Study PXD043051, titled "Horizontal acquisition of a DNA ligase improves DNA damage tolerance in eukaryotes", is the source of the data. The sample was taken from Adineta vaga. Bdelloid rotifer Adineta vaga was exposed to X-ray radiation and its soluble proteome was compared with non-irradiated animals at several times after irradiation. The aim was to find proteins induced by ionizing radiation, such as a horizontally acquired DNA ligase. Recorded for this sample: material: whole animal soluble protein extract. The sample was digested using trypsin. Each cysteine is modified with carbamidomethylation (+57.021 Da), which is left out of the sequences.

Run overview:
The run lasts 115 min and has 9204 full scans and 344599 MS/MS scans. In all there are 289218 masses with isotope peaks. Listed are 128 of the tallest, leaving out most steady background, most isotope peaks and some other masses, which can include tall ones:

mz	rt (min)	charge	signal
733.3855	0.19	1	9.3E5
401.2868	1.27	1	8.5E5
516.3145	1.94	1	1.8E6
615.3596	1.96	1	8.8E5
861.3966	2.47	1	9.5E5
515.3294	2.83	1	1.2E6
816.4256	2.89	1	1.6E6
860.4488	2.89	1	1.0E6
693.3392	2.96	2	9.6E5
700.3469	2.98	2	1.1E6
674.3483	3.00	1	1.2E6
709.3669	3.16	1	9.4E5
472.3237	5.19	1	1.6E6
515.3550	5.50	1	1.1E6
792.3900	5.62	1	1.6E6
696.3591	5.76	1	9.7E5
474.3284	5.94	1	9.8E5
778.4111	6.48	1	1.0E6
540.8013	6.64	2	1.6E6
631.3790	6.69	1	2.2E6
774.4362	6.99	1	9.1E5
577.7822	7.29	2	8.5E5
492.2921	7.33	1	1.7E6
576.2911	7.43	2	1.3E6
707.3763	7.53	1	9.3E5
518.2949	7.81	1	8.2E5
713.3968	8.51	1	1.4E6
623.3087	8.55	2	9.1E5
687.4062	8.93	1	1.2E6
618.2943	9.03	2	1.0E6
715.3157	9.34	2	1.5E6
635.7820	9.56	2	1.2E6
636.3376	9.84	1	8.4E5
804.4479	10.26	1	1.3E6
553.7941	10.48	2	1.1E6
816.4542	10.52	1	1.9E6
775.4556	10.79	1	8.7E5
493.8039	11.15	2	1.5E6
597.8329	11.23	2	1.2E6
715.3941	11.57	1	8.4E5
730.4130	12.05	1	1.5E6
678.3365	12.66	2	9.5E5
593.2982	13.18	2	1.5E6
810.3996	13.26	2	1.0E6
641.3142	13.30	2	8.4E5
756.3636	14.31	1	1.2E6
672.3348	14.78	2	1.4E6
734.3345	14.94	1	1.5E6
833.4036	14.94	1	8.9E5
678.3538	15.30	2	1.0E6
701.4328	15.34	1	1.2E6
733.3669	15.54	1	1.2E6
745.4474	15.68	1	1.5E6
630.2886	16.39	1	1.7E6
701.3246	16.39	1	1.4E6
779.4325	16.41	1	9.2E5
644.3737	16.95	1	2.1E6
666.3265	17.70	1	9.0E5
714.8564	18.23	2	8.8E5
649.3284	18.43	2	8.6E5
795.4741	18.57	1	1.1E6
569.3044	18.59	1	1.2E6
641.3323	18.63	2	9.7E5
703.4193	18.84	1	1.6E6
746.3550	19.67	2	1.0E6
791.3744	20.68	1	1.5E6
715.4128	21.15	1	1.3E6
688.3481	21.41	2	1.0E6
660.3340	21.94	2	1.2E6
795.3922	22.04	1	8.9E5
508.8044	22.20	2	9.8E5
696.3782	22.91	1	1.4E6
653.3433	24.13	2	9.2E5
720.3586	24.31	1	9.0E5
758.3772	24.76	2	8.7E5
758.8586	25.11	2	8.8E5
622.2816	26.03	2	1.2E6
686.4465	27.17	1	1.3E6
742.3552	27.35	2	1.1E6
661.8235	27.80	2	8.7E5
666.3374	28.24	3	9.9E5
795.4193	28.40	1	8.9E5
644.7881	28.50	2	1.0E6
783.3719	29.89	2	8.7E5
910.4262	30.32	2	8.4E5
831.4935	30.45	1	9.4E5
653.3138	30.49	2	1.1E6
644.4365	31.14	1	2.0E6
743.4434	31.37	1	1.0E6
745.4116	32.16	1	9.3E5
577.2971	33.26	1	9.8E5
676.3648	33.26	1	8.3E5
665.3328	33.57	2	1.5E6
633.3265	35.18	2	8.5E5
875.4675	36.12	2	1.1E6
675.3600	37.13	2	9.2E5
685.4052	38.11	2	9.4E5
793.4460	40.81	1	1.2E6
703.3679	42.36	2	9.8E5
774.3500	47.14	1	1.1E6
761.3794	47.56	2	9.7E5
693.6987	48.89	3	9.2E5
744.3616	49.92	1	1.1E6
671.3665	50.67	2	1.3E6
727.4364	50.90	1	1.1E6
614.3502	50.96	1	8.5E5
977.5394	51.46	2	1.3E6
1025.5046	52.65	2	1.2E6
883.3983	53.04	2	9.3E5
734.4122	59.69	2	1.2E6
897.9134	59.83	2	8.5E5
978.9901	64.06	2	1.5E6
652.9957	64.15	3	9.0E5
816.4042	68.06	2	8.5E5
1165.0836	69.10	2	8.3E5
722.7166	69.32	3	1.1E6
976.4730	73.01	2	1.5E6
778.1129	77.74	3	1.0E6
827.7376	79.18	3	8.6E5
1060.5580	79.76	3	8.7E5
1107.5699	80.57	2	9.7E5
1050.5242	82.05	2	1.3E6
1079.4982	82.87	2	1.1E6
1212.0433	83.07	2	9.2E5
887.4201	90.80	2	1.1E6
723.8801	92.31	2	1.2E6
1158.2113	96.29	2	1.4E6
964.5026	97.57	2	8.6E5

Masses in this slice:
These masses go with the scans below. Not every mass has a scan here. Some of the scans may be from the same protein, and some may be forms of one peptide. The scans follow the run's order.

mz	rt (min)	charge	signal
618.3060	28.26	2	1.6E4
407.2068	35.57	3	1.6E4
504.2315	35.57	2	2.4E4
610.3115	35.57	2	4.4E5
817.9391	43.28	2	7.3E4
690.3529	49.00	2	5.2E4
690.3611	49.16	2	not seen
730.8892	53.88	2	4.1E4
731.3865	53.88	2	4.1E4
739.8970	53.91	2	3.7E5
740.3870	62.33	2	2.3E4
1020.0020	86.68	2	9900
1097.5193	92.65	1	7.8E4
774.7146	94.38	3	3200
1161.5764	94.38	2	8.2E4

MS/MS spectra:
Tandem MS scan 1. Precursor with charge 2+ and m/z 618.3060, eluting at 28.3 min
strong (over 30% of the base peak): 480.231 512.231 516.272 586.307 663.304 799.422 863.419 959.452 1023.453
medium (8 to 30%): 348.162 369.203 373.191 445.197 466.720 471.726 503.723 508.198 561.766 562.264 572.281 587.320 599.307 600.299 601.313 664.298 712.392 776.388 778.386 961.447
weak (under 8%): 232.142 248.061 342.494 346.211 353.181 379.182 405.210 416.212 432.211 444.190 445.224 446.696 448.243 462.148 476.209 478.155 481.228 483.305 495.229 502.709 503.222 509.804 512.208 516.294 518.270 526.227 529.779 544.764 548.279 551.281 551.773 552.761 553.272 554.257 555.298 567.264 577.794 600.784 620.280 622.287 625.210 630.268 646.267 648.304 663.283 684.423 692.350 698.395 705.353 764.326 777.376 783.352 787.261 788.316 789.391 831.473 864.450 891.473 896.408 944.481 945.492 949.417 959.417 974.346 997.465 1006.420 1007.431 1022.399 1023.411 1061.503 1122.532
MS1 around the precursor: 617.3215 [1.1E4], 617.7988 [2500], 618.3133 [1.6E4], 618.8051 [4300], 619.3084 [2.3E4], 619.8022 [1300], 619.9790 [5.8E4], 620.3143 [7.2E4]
Assigned peaks: 232.142 y2+ | 348.162 internal SLM[Oxidation] | 369.203 y3+ | 373.191 b3+ | 432.211 y7++ | 480.231 y8-CH4SO++ | 495.229 internal SLM[Oxidation]F | 503.222 y8-H2O++ | 503.723 y8-NH3++ | 512.231 y8++ | 516.272 y4+ | 552.761 y9-H2O++ | 555.298 b5-H2O+ | 561.766 y9++ | 562.264 y9++ 13C | 586.307 precursor-CH4SO++ | 599.307 y5-CH4SO+ | 646.267 y5-NH3+ | 663.304 y5+ | 712.392 y6-CH4SO+ | 776.388 y6+ | 799.422 y7-CH4SO+ | 863.419 y7+ | 959.452 y8-CH4SO+ | 1006.420 y8-NH3+ | 1023.453 y8+ | 1061.503 b9+ | 1122.532 y9+
Possible sequences: {"LVCSLM[Oxidation]FHGR": 0.99}
Protein: Small ribosomal subunit protein uS7 domain-containing protein (EDS130_LOCUS3077, A0A813QFV2, Adineta ricciae)

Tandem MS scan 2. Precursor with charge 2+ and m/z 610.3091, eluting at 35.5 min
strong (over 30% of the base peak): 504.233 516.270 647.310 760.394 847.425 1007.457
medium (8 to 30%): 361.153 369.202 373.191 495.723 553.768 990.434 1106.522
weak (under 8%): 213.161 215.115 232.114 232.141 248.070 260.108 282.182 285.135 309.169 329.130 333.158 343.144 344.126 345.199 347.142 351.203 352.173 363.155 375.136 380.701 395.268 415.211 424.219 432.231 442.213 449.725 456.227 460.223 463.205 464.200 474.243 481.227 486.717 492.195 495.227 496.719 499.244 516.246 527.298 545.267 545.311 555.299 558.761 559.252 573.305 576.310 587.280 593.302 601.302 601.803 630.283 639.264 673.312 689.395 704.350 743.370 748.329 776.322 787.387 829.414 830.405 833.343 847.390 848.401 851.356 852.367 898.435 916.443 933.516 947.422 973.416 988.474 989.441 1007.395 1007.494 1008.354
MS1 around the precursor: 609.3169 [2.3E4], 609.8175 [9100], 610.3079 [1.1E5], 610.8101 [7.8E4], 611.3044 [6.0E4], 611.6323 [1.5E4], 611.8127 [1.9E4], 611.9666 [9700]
Against scan 1, the neutral mass is about 15.99 Da lighter. Shared peaks include scan 1's b3+, y2+, y3+ and y4+. Shifted by that mass, divided by the ion's charge: scan 1's y5+ to 647.310, y6+ to 760.394, y7+ to 847.425, y7++ to 424.219, y8+ to 1007.457.
Assigned peaks: 213.161 b2+ | 215.115 y2-NH3+ | 232.114 internal VC-CO | 232.141 y2+ | 248.070 internal CS | 260.108 internal VC | 285.135 internal FH | 329.130 internal VCS-H2O | 343.144 internal CSL-H2O | 345.199 a3+ | 347.142 internal VCS | 352.173 y3-NH3+ | 361.153 internal CSL | 369.202 y3+ | 373.191 b3+ | 380.701 y6++ | 415.211 y7-H2O++ | 424.219 y7++ | 432.231 a4+ | 442.213 b4-H2O+ | 460.223 b4+ | 492.195 internal CSLM | 495.227 y8-H2O++ | 495.723 y8-NH3++ | 499.244 y4-NH3+ | 504.233 y8++ | 516.270 y4+ | 545.311 a5+ | 553.768 y9++ | 555.299 b5-H2O+ | 573.305 b5+ | 601.302 precursor-H2O++ | 601.803 precursor-H2O++ 13C | 630.283 y5-NH3+ | 647.310 y5+ | 704.350 b6+ | 743.370 y6-NH3+ | 760.394 y6+ | 829.414 y7-H2O+ | 830.405 y7-NH3+ | 847.425 y7+ | 988.474 b8+ | 989.441 y8-H2O+ | 990.434 y8-NH3+ | 1007.457 y8+ | 1106.522 y9+
Possible sequences: {"LVCSLMFHGR": 0.99}
Protein: Small ribosomal subunit protein uS7 domain-containing protein (EDS130_LOCUS3077, A0A813QFV2, Adineta ricciae)

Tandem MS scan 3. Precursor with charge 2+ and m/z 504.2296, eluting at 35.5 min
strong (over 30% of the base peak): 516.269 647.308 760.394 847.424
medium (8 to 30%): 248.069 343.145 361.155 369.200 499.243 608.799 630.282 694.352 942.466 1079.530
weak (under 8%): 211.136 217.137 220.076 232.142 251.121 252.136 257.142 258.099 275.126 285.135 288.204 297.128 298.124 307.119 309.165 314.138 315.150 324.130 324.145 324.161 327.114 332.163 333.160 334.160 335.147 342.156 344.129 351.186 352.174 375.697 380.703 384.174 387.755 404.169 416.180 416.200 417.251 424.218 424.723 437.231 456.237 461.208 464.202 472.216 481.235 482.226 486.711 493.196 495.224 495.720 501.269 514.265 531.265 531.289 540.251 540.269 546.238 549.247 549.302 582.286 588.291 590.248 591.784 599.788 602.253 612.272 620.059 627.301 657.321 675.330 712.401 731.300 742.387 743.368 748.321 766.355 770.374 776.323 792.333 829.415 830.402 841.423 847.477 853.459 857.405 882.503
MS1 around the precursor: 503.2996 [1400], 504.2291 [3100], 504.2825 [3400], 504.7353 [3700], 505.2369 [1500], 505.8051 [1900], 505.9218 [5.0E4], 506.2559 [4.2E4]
Compared with scan 2, this peptide measures about 212.16 Da lighter. The two peak together, so the shorter may have broken off the longer in the ion source. Recurring here: that scan's y2+, y3+, y4+, y5+, y6+, y6++, y7+ and y7++. Moved by the same mass: that scan's b4+ to 248.069 (b2+ here), b5+ to 361.155 (b3+ here), b8+ to 776.323 (b6+ here).
Assigned peaks: 220.076 a2+ | 232.142 y2+ | 248.069 b2+ | 257.142 internal FH-CO | 285.135 internal FH | 324.161 y5++ | 332.163 internal SLM | 333.160 a3+ | 342.156 internal FHG | 343.145 b3-H2O+ | 352.174 y3-NH3+ | 361.155 b3+ | 369.200 y3+ | 380.703 y6++ | 424.218 y7++ | 495.224 precursor-H2O++ | 495.720 precursor-NH3++ | 499.243 y4-NH3+ | 516.269 y4+ | 630.282 y5-NH3+ | 647.308 y5+ | 743.368 y6-NH3+ | 760.394 y6+ | 776.323 b6+ | 829.415 y7-H2O+ | 830.402 y7-NH3+ | 847.424 y7+
Possible sequences: {"CSLMFHGR": 0.99}
Protein: Small ribosomal subunit protein uS7 domain-containing protein (EDS130_LOCUS3077, A0A813QFV2, Adineta ricciae)

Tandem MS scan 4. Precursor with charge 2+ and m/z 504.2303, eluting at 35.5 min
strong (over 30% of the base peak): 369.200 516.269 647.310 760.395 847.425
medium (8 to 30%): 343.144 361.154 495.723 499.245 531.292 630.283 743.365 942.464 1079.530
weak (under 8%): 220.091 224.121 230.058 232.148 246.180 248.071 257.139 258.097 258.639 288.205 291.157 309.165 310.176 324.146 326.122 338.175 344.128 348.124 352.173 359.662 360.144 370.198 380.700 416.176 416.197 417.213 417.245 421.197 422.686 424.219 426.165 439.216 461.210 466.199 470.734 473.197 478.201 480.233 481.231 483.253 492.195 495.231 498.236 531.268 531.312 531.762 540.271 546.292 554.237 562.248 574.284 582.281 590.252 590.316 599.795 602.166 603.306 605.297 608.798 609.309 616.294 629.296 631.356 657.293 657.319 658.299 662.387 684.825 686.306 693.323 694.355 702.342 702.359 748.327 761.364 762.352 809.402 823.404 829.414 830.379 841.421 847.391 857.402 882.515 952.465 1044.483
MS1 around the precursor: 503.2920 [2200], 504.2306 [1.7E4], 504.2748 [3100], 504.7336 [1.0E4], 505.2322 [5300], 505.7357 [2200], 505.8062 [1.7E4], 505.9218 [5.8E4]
Same precursor as scan 3 and at about the same time. Shared peaks include scan 3's b3+, y3+, y4+, y5+, y6+, y6++, y7+ and y7++.
Assigned peaks: 230.058 b2-H2O+ | 248.071 b2+ | 258.639 y4++ | 343.144 b3-H2O+ | 352.173 y3-NH3+ | 361.154 b3+ | 369.200 y3+ | 380.700 y6++ | 416.176 internal MFH | 424.219 y7++ | 473.197 internal MFHG | 492.195 b4+ | 495.231 precursor-H2O++ | 495.723 precursor-NH3++ | 499.245 y4-NH3+ | 516.269 y4+ | 630.283 y5-NH3+ | 647.310 y5+ | 743.365 y6-NH3+ | 760.395 y6+ | 829.414 y7-H2O+ | 847.425 y7+
Possible sequences: {"CSLMFHGR": 0.99}
Protein: Small ribosomal subunit protein uS7 domain-containing protein (EDS130_LOCUS3077, A0A813QFV2, Adineta ricciae)

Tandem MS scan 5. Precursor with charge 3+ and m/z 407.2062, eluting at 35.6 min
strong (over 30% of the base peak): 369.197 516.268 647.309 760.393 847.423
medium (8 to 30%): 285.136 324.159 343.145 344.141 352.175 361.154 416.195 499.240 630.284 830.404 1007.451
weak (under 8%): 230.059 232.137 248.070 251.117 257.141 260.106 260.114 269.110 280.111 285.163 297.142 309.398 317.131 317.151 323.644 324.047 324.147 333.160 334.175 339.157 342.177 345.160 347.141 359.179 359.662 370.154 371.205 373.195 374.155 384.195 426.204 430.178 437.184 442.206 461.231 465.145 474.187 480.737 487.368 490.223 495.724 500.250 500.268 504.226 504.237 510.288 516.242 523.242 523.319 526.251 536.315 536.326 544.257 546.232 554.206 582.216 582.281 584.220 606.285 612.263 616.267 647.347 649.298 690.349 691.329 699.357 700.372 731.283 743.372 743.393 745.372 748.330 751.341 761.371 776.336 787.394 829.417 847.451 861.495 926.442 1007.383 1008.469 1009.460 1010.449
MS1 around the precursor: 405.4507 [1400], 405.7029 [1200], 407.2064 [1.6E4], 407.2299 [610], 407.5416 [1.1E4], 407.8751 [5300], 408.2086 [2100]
The same neutral mass as scan 2, in a different charge state and at about the same time. The peaks in common include scan 2's y2+, y3+, y4+, y5+, y6+, y7+, y8+ and y8++.
Assigned peaks: 230.059 internal CS-H2O | 232.137 y2+ | 248.070 internal CS | 257.141 internal FH-CO | 260.106 internal VC | 285.136 internal FH | 324.159 y5++ | 343.145 internal CSL-H2O | 352.175 y3-NH3+ | 361.154 internal CSL | 369.197 y3+ | 373.195 b3+ | 442.206 b4-H2O+ | 495.724 y8-NH3++ | 499.240 y4-NH3+ | 504.226 y8++ | 516.268 y4+ | 523.242 b9++ | 630.284 y5-NH3+ | 647.309 y5+ | 743.372 y6-NH3+ | 760.393 y6+ | 829.417 y7-H2O+ | 830.404 y7-NH3+ | 847.423 y7+ | 1007.451 y8+
Possible sequences: {"LVCSLMFHGR": 0.99}
Protein: Small ribosomal subunit protein uS7 domain-containing protein (EDS130_LOCUS3077, A0A813QFV2, Adineta ricciae)

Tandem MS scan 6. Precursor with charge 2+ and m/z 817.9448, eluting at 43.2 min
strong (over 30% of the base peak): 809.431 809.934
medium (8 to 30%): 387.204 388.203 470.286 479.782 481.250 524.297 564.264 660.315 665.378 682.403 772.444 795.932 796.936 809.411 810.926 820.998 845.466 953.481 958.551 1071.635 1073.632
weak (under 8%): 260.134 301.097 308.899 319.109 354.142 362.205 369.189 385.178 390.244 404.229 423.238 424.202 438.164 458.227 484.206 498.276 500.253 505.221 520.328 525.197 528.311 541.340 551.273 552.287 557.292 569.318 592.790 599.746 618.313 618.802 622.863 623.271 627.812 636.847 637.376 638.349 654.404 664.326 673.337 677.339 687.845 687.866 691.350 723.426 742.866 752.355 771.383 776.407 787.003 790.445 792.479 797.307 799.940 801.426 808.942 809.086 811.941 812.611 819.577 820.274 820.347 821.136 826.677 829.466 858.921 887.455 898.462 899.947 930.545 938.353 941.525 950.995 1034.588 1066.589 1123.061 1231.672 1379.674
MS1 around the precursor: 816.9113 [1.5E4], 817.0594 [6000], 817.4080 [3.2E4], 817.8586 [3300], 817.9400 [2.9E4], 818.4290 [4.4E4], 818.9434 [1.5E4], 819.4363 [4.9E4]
Assigned peaks: 301.097 internal CTG-H2O | 319.109 internal CTG | 387.204 y4-NH3+ | 390.244 internal LYL | 404.229 y4+ | 423.238 b7++ | 470.286 a4+ | 479.782 b8++ | 481.250 b4-NH3+ | 498.276 b4+ | 552.287 b5-NH3+ | 564.264 y5+ | 569.318 b5+ | 654.404 a6+ | 660.315 y6-NH3+ | 665.378 b6-NH3+ | 677.339 y6+ | 682.403 b6+ | 808.942 precursor-H2O++ | 809.431 precursor-NH3++ | 809.934 precursor-NH3++ 13C | 845.466 b7+ | 941.525 b8-NH3+ | 953.481 y8+ | 958.551 b8+ | 1066.589 y9+ | 1071.635 b9+ | 1231.672 b10+
Possible sequences: {"RVNQALYLICTGAR": 0.50, "RVNQALYLLCTGAR": 0.50}
Protein: Small ribosomal subunit protein uS7 domain-containing protein (EDS130_LOCUS3077, A0A813QFV2, Adineta ricciae)

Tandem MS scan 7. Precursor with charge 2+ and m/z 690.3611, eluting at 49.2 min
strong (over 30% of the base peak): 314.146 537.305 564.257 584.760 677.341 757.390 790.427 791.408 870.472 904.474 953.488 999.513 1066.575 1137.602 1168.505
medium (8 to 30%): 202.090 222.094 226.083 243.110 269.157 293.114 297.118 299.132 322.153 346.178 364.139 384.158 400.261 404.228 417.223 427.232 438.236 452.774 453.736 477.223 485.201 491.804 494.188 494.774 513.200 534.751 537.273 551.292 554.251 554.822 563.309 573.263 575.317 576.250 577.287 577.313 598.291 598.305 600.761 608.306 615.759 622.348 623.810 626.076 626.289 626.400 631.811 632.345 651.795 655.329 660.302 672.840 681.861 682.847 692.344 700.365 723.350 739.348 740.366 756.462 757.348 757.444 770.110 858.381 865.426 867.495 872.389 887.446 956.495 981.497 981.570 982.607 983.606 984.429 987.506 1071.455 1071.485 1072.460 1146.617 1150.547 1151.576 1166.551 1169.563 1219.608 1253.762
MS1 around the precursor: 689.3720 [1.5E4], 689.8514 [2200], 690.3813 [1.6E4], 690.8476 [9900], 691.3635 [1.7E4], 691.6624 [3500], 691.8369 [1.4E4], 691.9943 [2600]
Assigned peaks: 226.083 b2-NH3+ | 243.110 b2+ | 297.118 b3-NH3+ | 314.146 b3+ | 404.228 y4+ | 427.232 b4+ | 564.257 y5+ | 573.263 b5-NH3+ | 677.341 y6+ | 790.427 y7+ | 953.488 y8+ | 1066.575 y9+ | 1137.602 y10+
Possible sequences: {"NQALYLICTGAR": 0.50, "NQALYLLCTGAR": 0.50}
Protein: Small ribosomal subunit protein uS7 domain-containing protein (EDS130_LOCUS3077, A0A813QFV2, Adineta ricciae)

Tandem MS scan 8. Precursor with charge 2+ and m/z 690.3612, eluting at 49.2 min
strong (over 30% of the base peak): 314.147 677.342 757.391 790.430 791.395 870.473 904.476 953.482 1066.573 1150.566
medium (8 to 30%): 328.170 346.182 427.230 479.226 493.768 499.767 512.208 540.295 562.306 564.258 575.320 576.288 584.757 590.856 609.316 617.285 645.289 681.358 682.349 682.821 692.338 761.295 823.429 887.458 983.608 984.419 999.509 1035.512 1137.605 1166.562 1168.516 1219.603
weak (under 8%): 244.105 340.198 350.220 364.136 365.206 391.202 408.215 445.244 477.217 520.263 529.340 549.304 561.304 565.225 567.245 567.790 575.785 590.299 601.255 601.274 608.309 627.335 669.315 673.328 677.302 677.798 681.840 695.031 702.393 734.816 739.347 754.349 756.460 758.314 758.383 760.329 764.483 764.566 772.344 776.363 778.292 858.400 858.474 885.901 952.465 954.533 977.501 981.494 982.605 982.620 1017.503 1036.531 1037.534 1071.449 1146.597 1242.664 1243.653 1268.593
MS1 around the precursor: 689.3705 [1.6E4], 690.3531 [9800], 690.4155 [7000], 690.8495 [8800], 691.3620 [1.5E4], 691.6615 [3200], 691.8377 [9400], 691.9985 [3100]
Assigned peaks: 314.147 b3+ | 427.230 b4+ | 564.258 y5+ | 590.299 b5+ | 677.342 y6+ | 681.358 precursor-H2O++ | 681.840 precursor-NH3++ | 790.430 y7+ | 953.482 y8+ | 1066.573 y9+ | 1137.605 y10+
Possible sequences: {"NQALYLICTGAR": 0.50, "NQALYLLCTGAR": 0.50}
Protein: Small ribosomal subunit protein uS7 domain-containing protein (EDS130_LOCUS3077, A0A813QFV2, Adineta ricciae)

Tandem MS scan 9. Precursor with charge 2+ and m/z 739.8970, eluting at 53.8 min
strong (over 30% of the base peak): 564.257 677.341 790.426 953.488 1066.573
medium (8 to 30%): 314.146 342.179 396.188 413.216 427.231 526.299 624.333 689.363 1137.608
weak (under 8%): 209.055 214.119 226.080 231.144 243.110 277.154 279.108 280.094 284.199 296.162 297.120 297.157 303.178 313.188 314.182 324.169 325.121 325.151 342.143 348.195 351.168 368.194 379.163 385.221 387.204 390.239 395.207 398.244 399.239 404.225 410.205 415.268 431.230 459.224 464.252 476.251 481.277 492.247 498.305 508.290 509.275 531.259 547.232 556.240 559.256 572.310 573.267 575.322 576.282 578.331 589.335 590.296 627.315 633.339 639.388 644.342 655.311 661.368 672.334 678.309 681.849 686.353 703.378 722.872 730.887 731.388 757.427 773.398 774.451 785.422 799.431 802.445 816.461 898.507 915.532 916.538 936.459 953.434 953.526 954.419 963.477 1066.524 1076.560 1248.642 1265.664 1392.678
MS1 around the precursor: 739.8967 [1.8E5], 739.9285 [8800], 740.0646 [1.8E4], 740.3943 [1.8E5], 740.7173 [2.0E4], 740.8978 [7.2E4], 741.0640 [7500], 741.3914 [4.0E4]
Assigned peaks: 214.119 b2+ | 243.110 internal NQ | 277.154 internal LY | 303.178 y3+ | 313.188 internal QAL | 314.146 internal NQA | 314.182 a3+ | 324.169 b3-H2O+ | 325.151 b3-NH3+ | 342.179 b3+ | 348.195 internal ALY | 385.221 a4+ | 387.204 y4-NH3+ | 390.239 internal LYL | 395.207 b4-H2O+ | 396.188 b4-NH3+ | 404.225 y4+ | 413.216 b4+ | 427.231 internal NQAL | 476.251 internal QALY | 498.305 a5+ | 508.290 b5-H2O+ | 509.275 b5-NH3+ | 526.299 b5+ | 547.232 y5-NH3+ | 564.257 y5+ | 624.333 y11-H2O++ | 633.339 y11++ | 661.368 a6+ | 672.334 b6-NH3+ | 677.341 y6+ | 681.849 y12-NH3++ | 689.363 b6+ | 730.887 precursor-H2O++ | 731.388 precursor-NH3++ | 773.398 y7-NH3+ | 774.451 a7+ | 785.422 b7-NH3+ | 790.426 y7+ | 802.445 b7+ | 898.507 b8-NH3+ | 915.532 b8+ | 916.538 b8+ 13C | 936.459 y8-NH3+ | 953.488 y8+ | 1066.573 y9+ | 1137.608 y10+ | 1248.642 y11-NH3+ | 1265.664 y11+
Possible sequences: {"VNQALYLICTGAR": 0.50, "VNQALYLLCTGAR": 0.50}
Protein: Small ribosomal subunit protein uS7 domain-containing protein (EDS130_LOCUS3077, A0A813QFV2, Adineta ricciae)

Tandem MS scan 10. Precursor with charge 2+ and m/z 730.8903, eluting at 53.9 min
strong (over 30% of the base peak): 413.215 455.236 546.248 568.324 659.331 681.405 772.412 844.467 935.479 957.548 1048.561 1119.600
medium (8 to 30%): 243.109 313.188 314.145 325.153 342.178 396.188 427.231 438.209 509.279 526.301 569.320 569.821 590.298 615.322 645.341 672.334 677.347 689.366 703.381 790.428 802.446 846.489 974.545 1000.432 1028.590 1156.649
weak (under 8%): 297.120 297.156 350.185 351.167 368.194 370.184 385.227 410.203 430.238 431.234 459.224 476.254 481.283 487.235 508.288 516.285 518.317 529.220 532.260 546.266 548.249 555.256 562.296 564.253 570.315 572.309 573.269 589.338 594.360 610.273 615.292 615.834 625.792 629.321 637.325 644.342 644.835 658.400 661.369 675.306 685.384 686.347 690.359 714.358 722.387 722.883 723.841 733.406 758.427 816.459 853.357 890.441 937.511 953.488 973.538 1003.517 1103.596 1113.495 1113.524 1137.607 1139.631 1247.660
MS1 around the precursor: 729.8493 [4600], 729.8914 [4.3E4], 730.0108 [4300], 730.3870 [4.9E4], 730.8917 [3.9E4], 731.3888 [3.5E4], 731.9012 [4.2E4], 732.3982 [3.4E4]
Assigned peaks: 243.109 internal NQ | 313.188 internal QAL | 314.145 internal NQA | 325.153 b3-NH3+ | 342.178 b3+ | 396.188 b4-NH3+ | 413.215 b4+ | 427.231 internal NQAL | 476.254 internal QALY | 508.288 b5-H2O+ | 526.301 b5+ | 529.220 y5-NH3+ | 546.248 y5+ | 615.322 y11-H2O++ | 659.331 y6+ | 661.369 a6+ | 672.334 b6-NH3+ | 689.366 b6+ | 772.412 y7+ | 802.446 b7+ | 935.479 y8+ | 1048.561 y9+ | 1119.600 y10+ | 1247.660 y11+
Possible sequences: {"VNQALYLICT[Dehydrated]GAR": 0.45, "VNQALYLLCT[Dehydrated]GAR": 0.45}
Protein: Small ribosomal subunit protein uS7 domain-containing protein (EDS130_LOCUS3077, A0A813QFV2, Adineta ricciae)

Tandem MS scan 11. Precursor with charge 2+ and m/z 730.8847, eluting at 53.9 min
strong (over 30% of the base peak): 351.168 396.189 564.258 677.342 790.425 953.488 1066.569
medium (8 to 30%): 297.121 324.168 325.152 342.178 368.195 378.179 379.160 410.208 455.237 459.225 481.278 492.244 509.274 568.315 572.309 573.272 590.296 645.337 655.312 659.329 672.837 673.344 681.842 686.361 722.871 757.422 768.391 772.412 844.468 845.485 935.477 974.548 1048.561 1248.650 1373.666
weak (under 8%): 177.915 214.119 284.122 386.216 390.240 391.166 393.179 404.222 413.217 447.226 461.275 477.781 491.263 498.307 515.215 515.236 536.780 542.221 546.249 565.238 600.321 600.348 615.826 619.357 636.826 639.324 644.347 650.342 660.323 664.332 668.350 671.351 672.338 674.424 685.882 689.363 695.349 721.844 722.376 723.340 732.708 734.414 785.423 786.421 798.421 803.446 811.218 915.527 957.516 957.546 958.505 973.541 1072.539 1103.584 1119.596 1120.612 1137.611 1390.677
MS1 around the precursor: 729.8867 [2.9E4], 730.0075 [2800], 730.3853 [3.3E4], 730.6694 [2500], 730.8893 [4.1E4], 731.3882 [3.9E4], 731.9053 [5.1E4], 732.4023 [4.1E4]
Assigned peaks: no ion series assigned
Possible sequences: unassigned

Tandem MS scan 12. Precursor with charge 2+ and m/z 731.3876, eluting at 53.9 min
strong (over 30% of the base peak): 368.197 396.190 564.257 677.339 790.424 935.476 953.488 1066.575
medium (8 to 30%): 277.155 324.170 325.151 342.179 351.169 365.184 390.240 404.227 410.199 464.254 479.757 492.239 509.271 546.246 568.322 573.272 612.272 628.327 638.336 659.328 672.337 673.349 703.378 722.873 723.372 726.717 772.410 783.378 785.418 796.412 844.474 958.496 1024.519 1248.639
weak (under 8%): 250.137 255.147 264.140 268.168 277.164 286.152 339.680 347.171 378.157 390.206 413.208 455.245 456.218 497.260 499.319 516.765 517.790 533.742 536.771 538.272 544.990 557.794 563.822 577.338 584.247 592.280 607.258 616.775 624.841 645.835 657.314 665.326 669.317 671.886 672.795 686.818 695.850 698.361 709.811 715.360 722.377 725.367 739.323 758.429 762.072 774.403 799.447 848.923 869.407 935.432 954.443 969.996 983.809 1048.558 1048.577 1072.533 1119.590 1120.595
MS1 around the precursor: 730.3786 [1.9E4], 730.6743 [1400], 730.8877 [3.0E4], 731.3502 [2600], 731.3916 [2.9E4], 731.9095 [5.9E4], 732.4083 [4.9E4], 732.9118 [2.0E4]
Assigned peaks: 277.155 internal LY | 286.152 y3-NH3+ | 325.151 b3+ | 390.240 internal LYL | 396.190 b4+ | 404.227 y4+ | 492.239 b5-NH3+ | 509.271 b5+ | 546.246 y5-H2O+ | 564.257 y5+ | 659.328 y6-H2O+ | 672.337 b6+ | 677.339 y6+ | 722.377 precursor-H2O++ | 722.873 precursor-NH3++ | 723.372 precursor-NH3++ 13C | 772.410 y7-H2O+ | 785.418 b7+ | 790.424 y7+ | 935.476 y8-H2O+ | 953.488 y8+ | 1048.558 y9-H2O+ | 1066.575 y9+ | 1119.590 y10-H2O+ | 1120.595 y10-NH3+ | 1248.639 y11+
Possible sequences: {"VNQ[Ammonia-loss]ALYLICTGAR": 0.10, "VN[Ammonia-loss]QALYLICTGAR": 0.10, "VN[Ammonia-loss]QALYLLCTGAR": 0.10}
Protein: Small ribosomal subunit protein uS7 domain-containing protein (EDS130_LOCUS3077, A0A813QFV2, Adineta ricciae), if the peptide is right

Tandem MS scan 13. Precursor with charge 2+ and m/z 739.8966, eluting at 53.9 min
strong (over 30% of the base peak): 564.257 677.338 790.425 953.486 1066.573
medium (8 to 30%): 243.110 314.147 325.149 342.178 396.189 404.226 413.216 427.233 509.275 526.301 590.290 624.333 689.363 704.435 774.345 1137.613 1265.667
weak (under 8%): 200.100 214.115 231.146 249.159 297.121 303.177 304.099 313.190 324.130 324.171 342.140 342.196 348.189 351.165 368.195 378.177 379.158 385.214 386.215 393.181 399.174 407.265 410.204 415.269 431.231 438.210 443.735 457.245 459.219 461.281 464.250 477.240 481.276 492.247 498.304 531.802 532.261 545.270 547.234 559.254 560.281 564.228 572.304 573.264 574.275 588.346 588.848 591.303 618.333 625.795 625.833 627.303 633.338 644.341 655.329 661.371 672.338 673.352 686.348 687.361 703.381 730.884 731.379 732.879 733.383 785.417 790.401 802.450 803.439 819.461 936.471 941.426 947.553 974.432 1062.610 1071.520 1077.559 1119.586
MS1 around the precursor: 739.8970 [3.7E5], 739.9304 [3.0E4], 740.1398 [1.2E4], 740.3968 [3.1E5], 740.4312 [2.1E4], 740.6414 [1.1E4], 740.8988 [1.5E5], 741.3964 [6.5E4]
Assigned peaks: 214.115 b2+ | 243.110 internal NQ | 303.177 y3+ | 313.190 internal QAL | 314.147 internal NQA | 324.171 b3-H2O+ | 325.149 b3-NH3+ | 342.178 b3+ | 386.215 y4-H2O+ | 396.189 b4-NH3+ | 404.226 y4+ | 413.216 b4+ | 427.233 internal NQAL | 498.304 a5+ | 509.275 b5-NH3+ | 526.301 b5+ | 547.234 y5-NH3+ | 564.257 y5+ | 624.333 y11-H2O++ | 633.338 y11++ | 661.371 a6+ | 672.338 b6-NH3+ | 677.338 y6+ | 689.363 b6+ | 730.884 precursor-H2O++ | 731.379 precursor-NH3++ | 785.417 b7-NH3+ | 790.425 y7+ | 802.450 b7+ | 936.471 y8-NH3+ | 953.486 y8+ | 1066.573 y9+ | 1119.586 y10-H2O+ | 1137.613 y10+ | 1265.667 y11+
Possible sequences: {"VNQALYLICTGAR": 0.50, "VNQALYLLCTGAR": 0.50}
Protein: Small ribosomal subunit protein uS7 domain-containing protein (EDS130_LOCUS3077, A0A813QFV2, Adineta ricciae)

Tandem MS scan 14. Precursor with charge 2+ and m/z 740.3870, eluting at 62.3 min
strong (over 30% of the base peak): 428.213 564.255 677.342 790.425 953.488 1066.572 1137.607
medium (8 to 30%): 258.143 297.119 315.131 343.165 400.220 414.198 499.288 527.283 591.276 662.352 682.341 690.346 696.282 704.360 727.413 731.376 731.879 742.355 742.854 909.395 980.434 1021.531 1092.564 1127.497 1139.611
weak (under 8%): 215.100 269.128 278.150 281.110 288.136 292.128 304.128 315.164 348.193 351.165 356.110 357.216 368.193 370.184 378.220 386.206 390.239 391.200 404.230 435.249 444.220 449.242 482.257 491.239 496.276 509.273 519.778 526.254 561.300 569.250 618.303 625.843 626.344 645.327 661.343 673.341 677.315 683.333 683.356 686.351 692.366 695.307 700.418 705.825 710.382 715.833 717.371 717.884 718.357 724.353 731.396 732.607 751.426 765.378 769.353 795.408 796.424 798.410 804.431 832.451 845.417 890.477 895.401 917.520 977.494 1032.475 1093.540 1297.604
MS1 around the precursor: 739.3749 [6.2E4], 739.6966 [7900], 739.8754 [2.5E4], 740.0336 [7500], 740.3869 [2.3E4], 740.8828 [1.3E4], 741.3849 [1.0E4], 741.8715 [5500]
Assigned peaks: 215.100 b2+ | 315.131 internal N[Deamidated]QA | 315.164 a3+ | 343.165 b3+ | 348.193 internal ALY | 386.206 a4+ | 390.239 internal LYL | 404.230 y4+ | 414.198 b4+ | 428.213 internal N[Deamidated]QAL | 499.288 a5+ | 509.273 b5-H2O+ | 527.283 b5+ | 564.255 y5+ | 662.352 a6+ | 677.342 y6+ | 682.341 y12-NH3++ | 690.346 b6+ | 731.376 precursor-H2O++ | 731.879 precursor-NH3++ | 790.425 y7+ | 953.488 y8+ | 1066.572 y9+ | 1137.607 y10+
Possible sequences: {"VN[Deamidated]QALYLICTGAR": 0.45, "VN[Deamidated]QALYLLCTGAR": 0.45, "VNQ[Deamidated]ALYLICTGAR": 0.05}
Protein: Small ribosomal subunit protein uS7 domain-containing protein (EDS130_LOCUS3077, A0A813QFV2, Adineta ricciae)

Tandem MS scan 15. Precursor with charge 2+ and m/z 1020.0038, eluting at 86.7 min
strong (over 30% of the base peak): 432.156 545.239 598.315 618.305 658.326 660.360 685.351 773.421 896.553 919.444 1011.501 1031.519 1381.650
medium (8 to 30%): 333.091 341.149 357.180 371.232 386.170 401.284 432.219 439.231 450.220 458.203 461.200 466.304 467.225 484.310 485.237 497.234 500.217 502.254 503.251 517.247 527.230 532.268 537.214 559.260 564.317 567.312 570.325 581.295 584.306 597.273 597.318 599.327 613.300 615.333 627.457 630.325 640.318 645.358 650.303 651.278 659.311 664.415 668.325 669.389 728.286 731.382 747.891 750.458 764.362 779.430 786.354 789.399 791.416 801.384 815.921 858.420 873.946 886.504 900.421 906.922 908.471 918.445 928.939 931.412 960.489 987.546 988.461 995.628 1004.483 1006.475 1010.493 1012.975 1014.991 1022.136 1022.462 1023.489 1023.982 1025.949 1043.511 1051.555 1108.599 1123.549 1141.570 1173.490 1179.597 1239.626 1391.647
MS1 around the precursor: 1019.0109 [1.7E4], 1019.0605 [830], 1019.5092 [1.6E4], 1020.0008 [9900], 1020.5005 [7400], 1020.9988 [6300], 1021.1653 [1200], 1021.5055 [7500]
Assigned peaks: 357.180 b4+ | 371.232 y4-NH3+ | 467.225 b5-H2O+ | 484.310 y5-NH3+ | 485.237 b5+ | 570.325 a6+ | 581.295 b6-NH3+ | 598.315 b6+ | 664.415 y6+ | 668.325 b7-NH3+ | 685.351 b7+ | 779.430 y7+ | 908.471 y8+ | 931.412 b9+ | 1011.501 precursor-NH3++ | 1108.599 y10+ | 1239.626 y11+
Possible sequences: {"GAEVQISDMSLEDYILGAK": 0.85}
Protein: Small ribosomal subunit protein uS7 domain-containing protein (EDS130_LOCUS3077, A0A813QFV2, Adineta ricciae)

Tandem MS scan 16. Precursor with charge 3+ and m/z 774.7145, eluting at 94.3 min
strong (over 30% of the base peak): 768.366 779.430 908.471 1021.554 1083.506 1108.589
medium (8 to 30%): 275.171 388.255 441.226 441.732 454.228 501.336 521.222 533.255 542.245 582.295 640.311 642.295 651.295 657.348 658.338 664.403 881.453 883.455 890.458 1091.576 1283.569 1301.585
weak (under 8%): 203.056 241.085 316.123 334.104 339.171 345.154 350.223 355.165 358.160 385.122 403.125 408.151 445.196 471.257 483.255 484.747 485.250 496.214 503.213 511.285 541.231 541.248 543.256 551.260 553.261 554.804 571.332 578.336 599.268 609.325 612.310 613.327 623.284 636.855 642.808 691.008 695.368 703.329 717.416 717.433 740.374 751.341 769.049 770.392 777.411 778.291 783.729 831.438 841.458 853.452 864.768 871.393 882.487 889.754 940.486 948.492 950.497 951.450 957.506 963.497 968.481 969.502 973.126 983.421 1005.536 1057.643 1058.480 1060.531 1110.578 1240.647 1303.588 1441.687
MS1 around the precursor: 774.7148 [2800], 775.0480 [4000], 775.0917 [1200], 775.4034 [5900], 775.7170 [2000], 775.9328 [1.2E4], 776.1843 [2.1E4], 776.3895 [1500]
Relative to scan 15, this peptide measures about 283.13 Da heavier. The peaks in common include that scan's y6+, y7+, y8+ and y10+. Shifted by that mass: scan 15's b4+ to 640.311 (b6+ here), b5+ to 768.366 (b7+ here), b6+ to 881.453 (b8+ here), b7+ to 968.481 (b9+ here).
Assigned peaks: 275.171 y3+ | 358.160 internal LED | 388.255 y4+ | 445.196 internal SLED | 454.228 internal PGAEV | 501.336 y5+ | 511.285 y9++ | 521.222 internal LEDY | 554.804 y10++ | 612.310 a6+ | 640.311 b6+ | 664.403 y6+ | 740.374 a7+ | 751.341 b7-NH3+ | 768.366 b7+ | 769.049 precursor-NH3+++ | 779.430 y7+ | 853.452 a8+ | 881.453 b8+ | 890.458 y8-H2O+ | 908.471 y8+ | 940.486 a9+ | 951.450 b9-NH3+ | 968.481 b9+ | 1021.554 y9+ | 1083.506 b10+ | 1108.589 y10+ | 1283.569 b12-H2O+ | 1301.585 b12+ | 1441.687 y13+
Possible sequences: {"WPGAEVQISDMSLEDYILGAK": 0.98}
Protein: Small ribosomal subunit protein uS7 domain-containing protein (EDS130_LOCUS3077, A0A813QFV2, Adineta ricciae)

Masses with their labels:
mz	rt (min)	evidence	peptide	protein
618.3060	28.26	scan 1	LVCSLM[Oxidation]FHGR	Small ribosomal subunit protein uS7 domain-containing protein (A0A813QFV2)
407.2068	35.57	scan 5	LVCSLMFHGR	Small ribosomal subunit protein uS7 domain-containing protein (A0A813QFV2)
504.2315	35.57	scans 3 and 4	CSLMFHGR	Small ribosomal subunit protein uS7 domain-containing protein (A0A813QFV2)
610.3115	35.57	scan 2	LVCSLMFHGR	Small ribosomal subunit protein uS7 domain-containing protein (A0A813QFV2)
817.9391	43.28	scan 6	RVNQALYLICTGAR (I or L uncertain)	Small ribosomal subunit protein uS7 domain-containing protein (A0A813QFV2)
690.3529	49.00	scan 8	NQALYLICTGAR (I or L uncertain)	Small ribosomal subunit protein uS7 domain-containing protein (A0A813QFV2)
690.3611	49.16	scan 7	NQALYLICTGAR (I or L uncertain)	Small ribosomal subunit protein uS7 domain-containing protein (A0A813QFV2)
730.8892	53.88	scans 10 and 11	VNQALYLICT[Dehydrated]GAR (I or L uncertain)	Small ribosomal subunit protein uS7 domain-containing protein (A0A813QFV2)
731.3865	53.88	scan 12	VNQ[Ammonia-loss]ALYLICTGAR (only a guess)	Small ribosomal subunit protein uS7 domain-containing protein (A0A813QFV2), if the peptide is right
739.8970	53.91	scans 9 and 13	VNQALYLICTGAR (I or L uncertain)	Small ribosomal subunit protein uS7 domain-containing protein (A0A813QFV2)
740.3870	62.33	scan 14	VN[Deamidated]QALYLICTGAR (site uncertain)	Small ribosomal subunit protein uS7 domain-containing protein (A0A813QFV2)
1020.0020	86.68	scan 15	GAEVQISDMSLEDYILGAK	Small ribosomal subunit protein uS7 domain-containing protein (A0A813QFV2)
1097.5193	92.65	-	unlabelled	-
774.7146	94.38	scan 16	WPGAEVQISDMSLEDYILGAK	Small ribosomal subunit protein uS7 domain-containing protein (A0A813QFV2)
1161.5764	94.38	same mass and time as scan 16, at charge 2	WPGAEVQISDMSLEDYILGAK	Small ribosomal subunit protein uS7 domain-containing protein (A0A813QFV2)

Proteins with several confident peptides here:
- Scans 1, 2, 3, 4, 5, 6, 7, 8, 9, 10, 13, 14, 15 and 16: 7 peptides of Small ribosomal subunit protein uS7 domain-containing protein (EDS130_LOCUS3077, A0A813QFV2, Adineta ricciae). These scans cover residues 25-45, 73-82 and 147-160 of its 205 residues. Scan 12 may belong here too.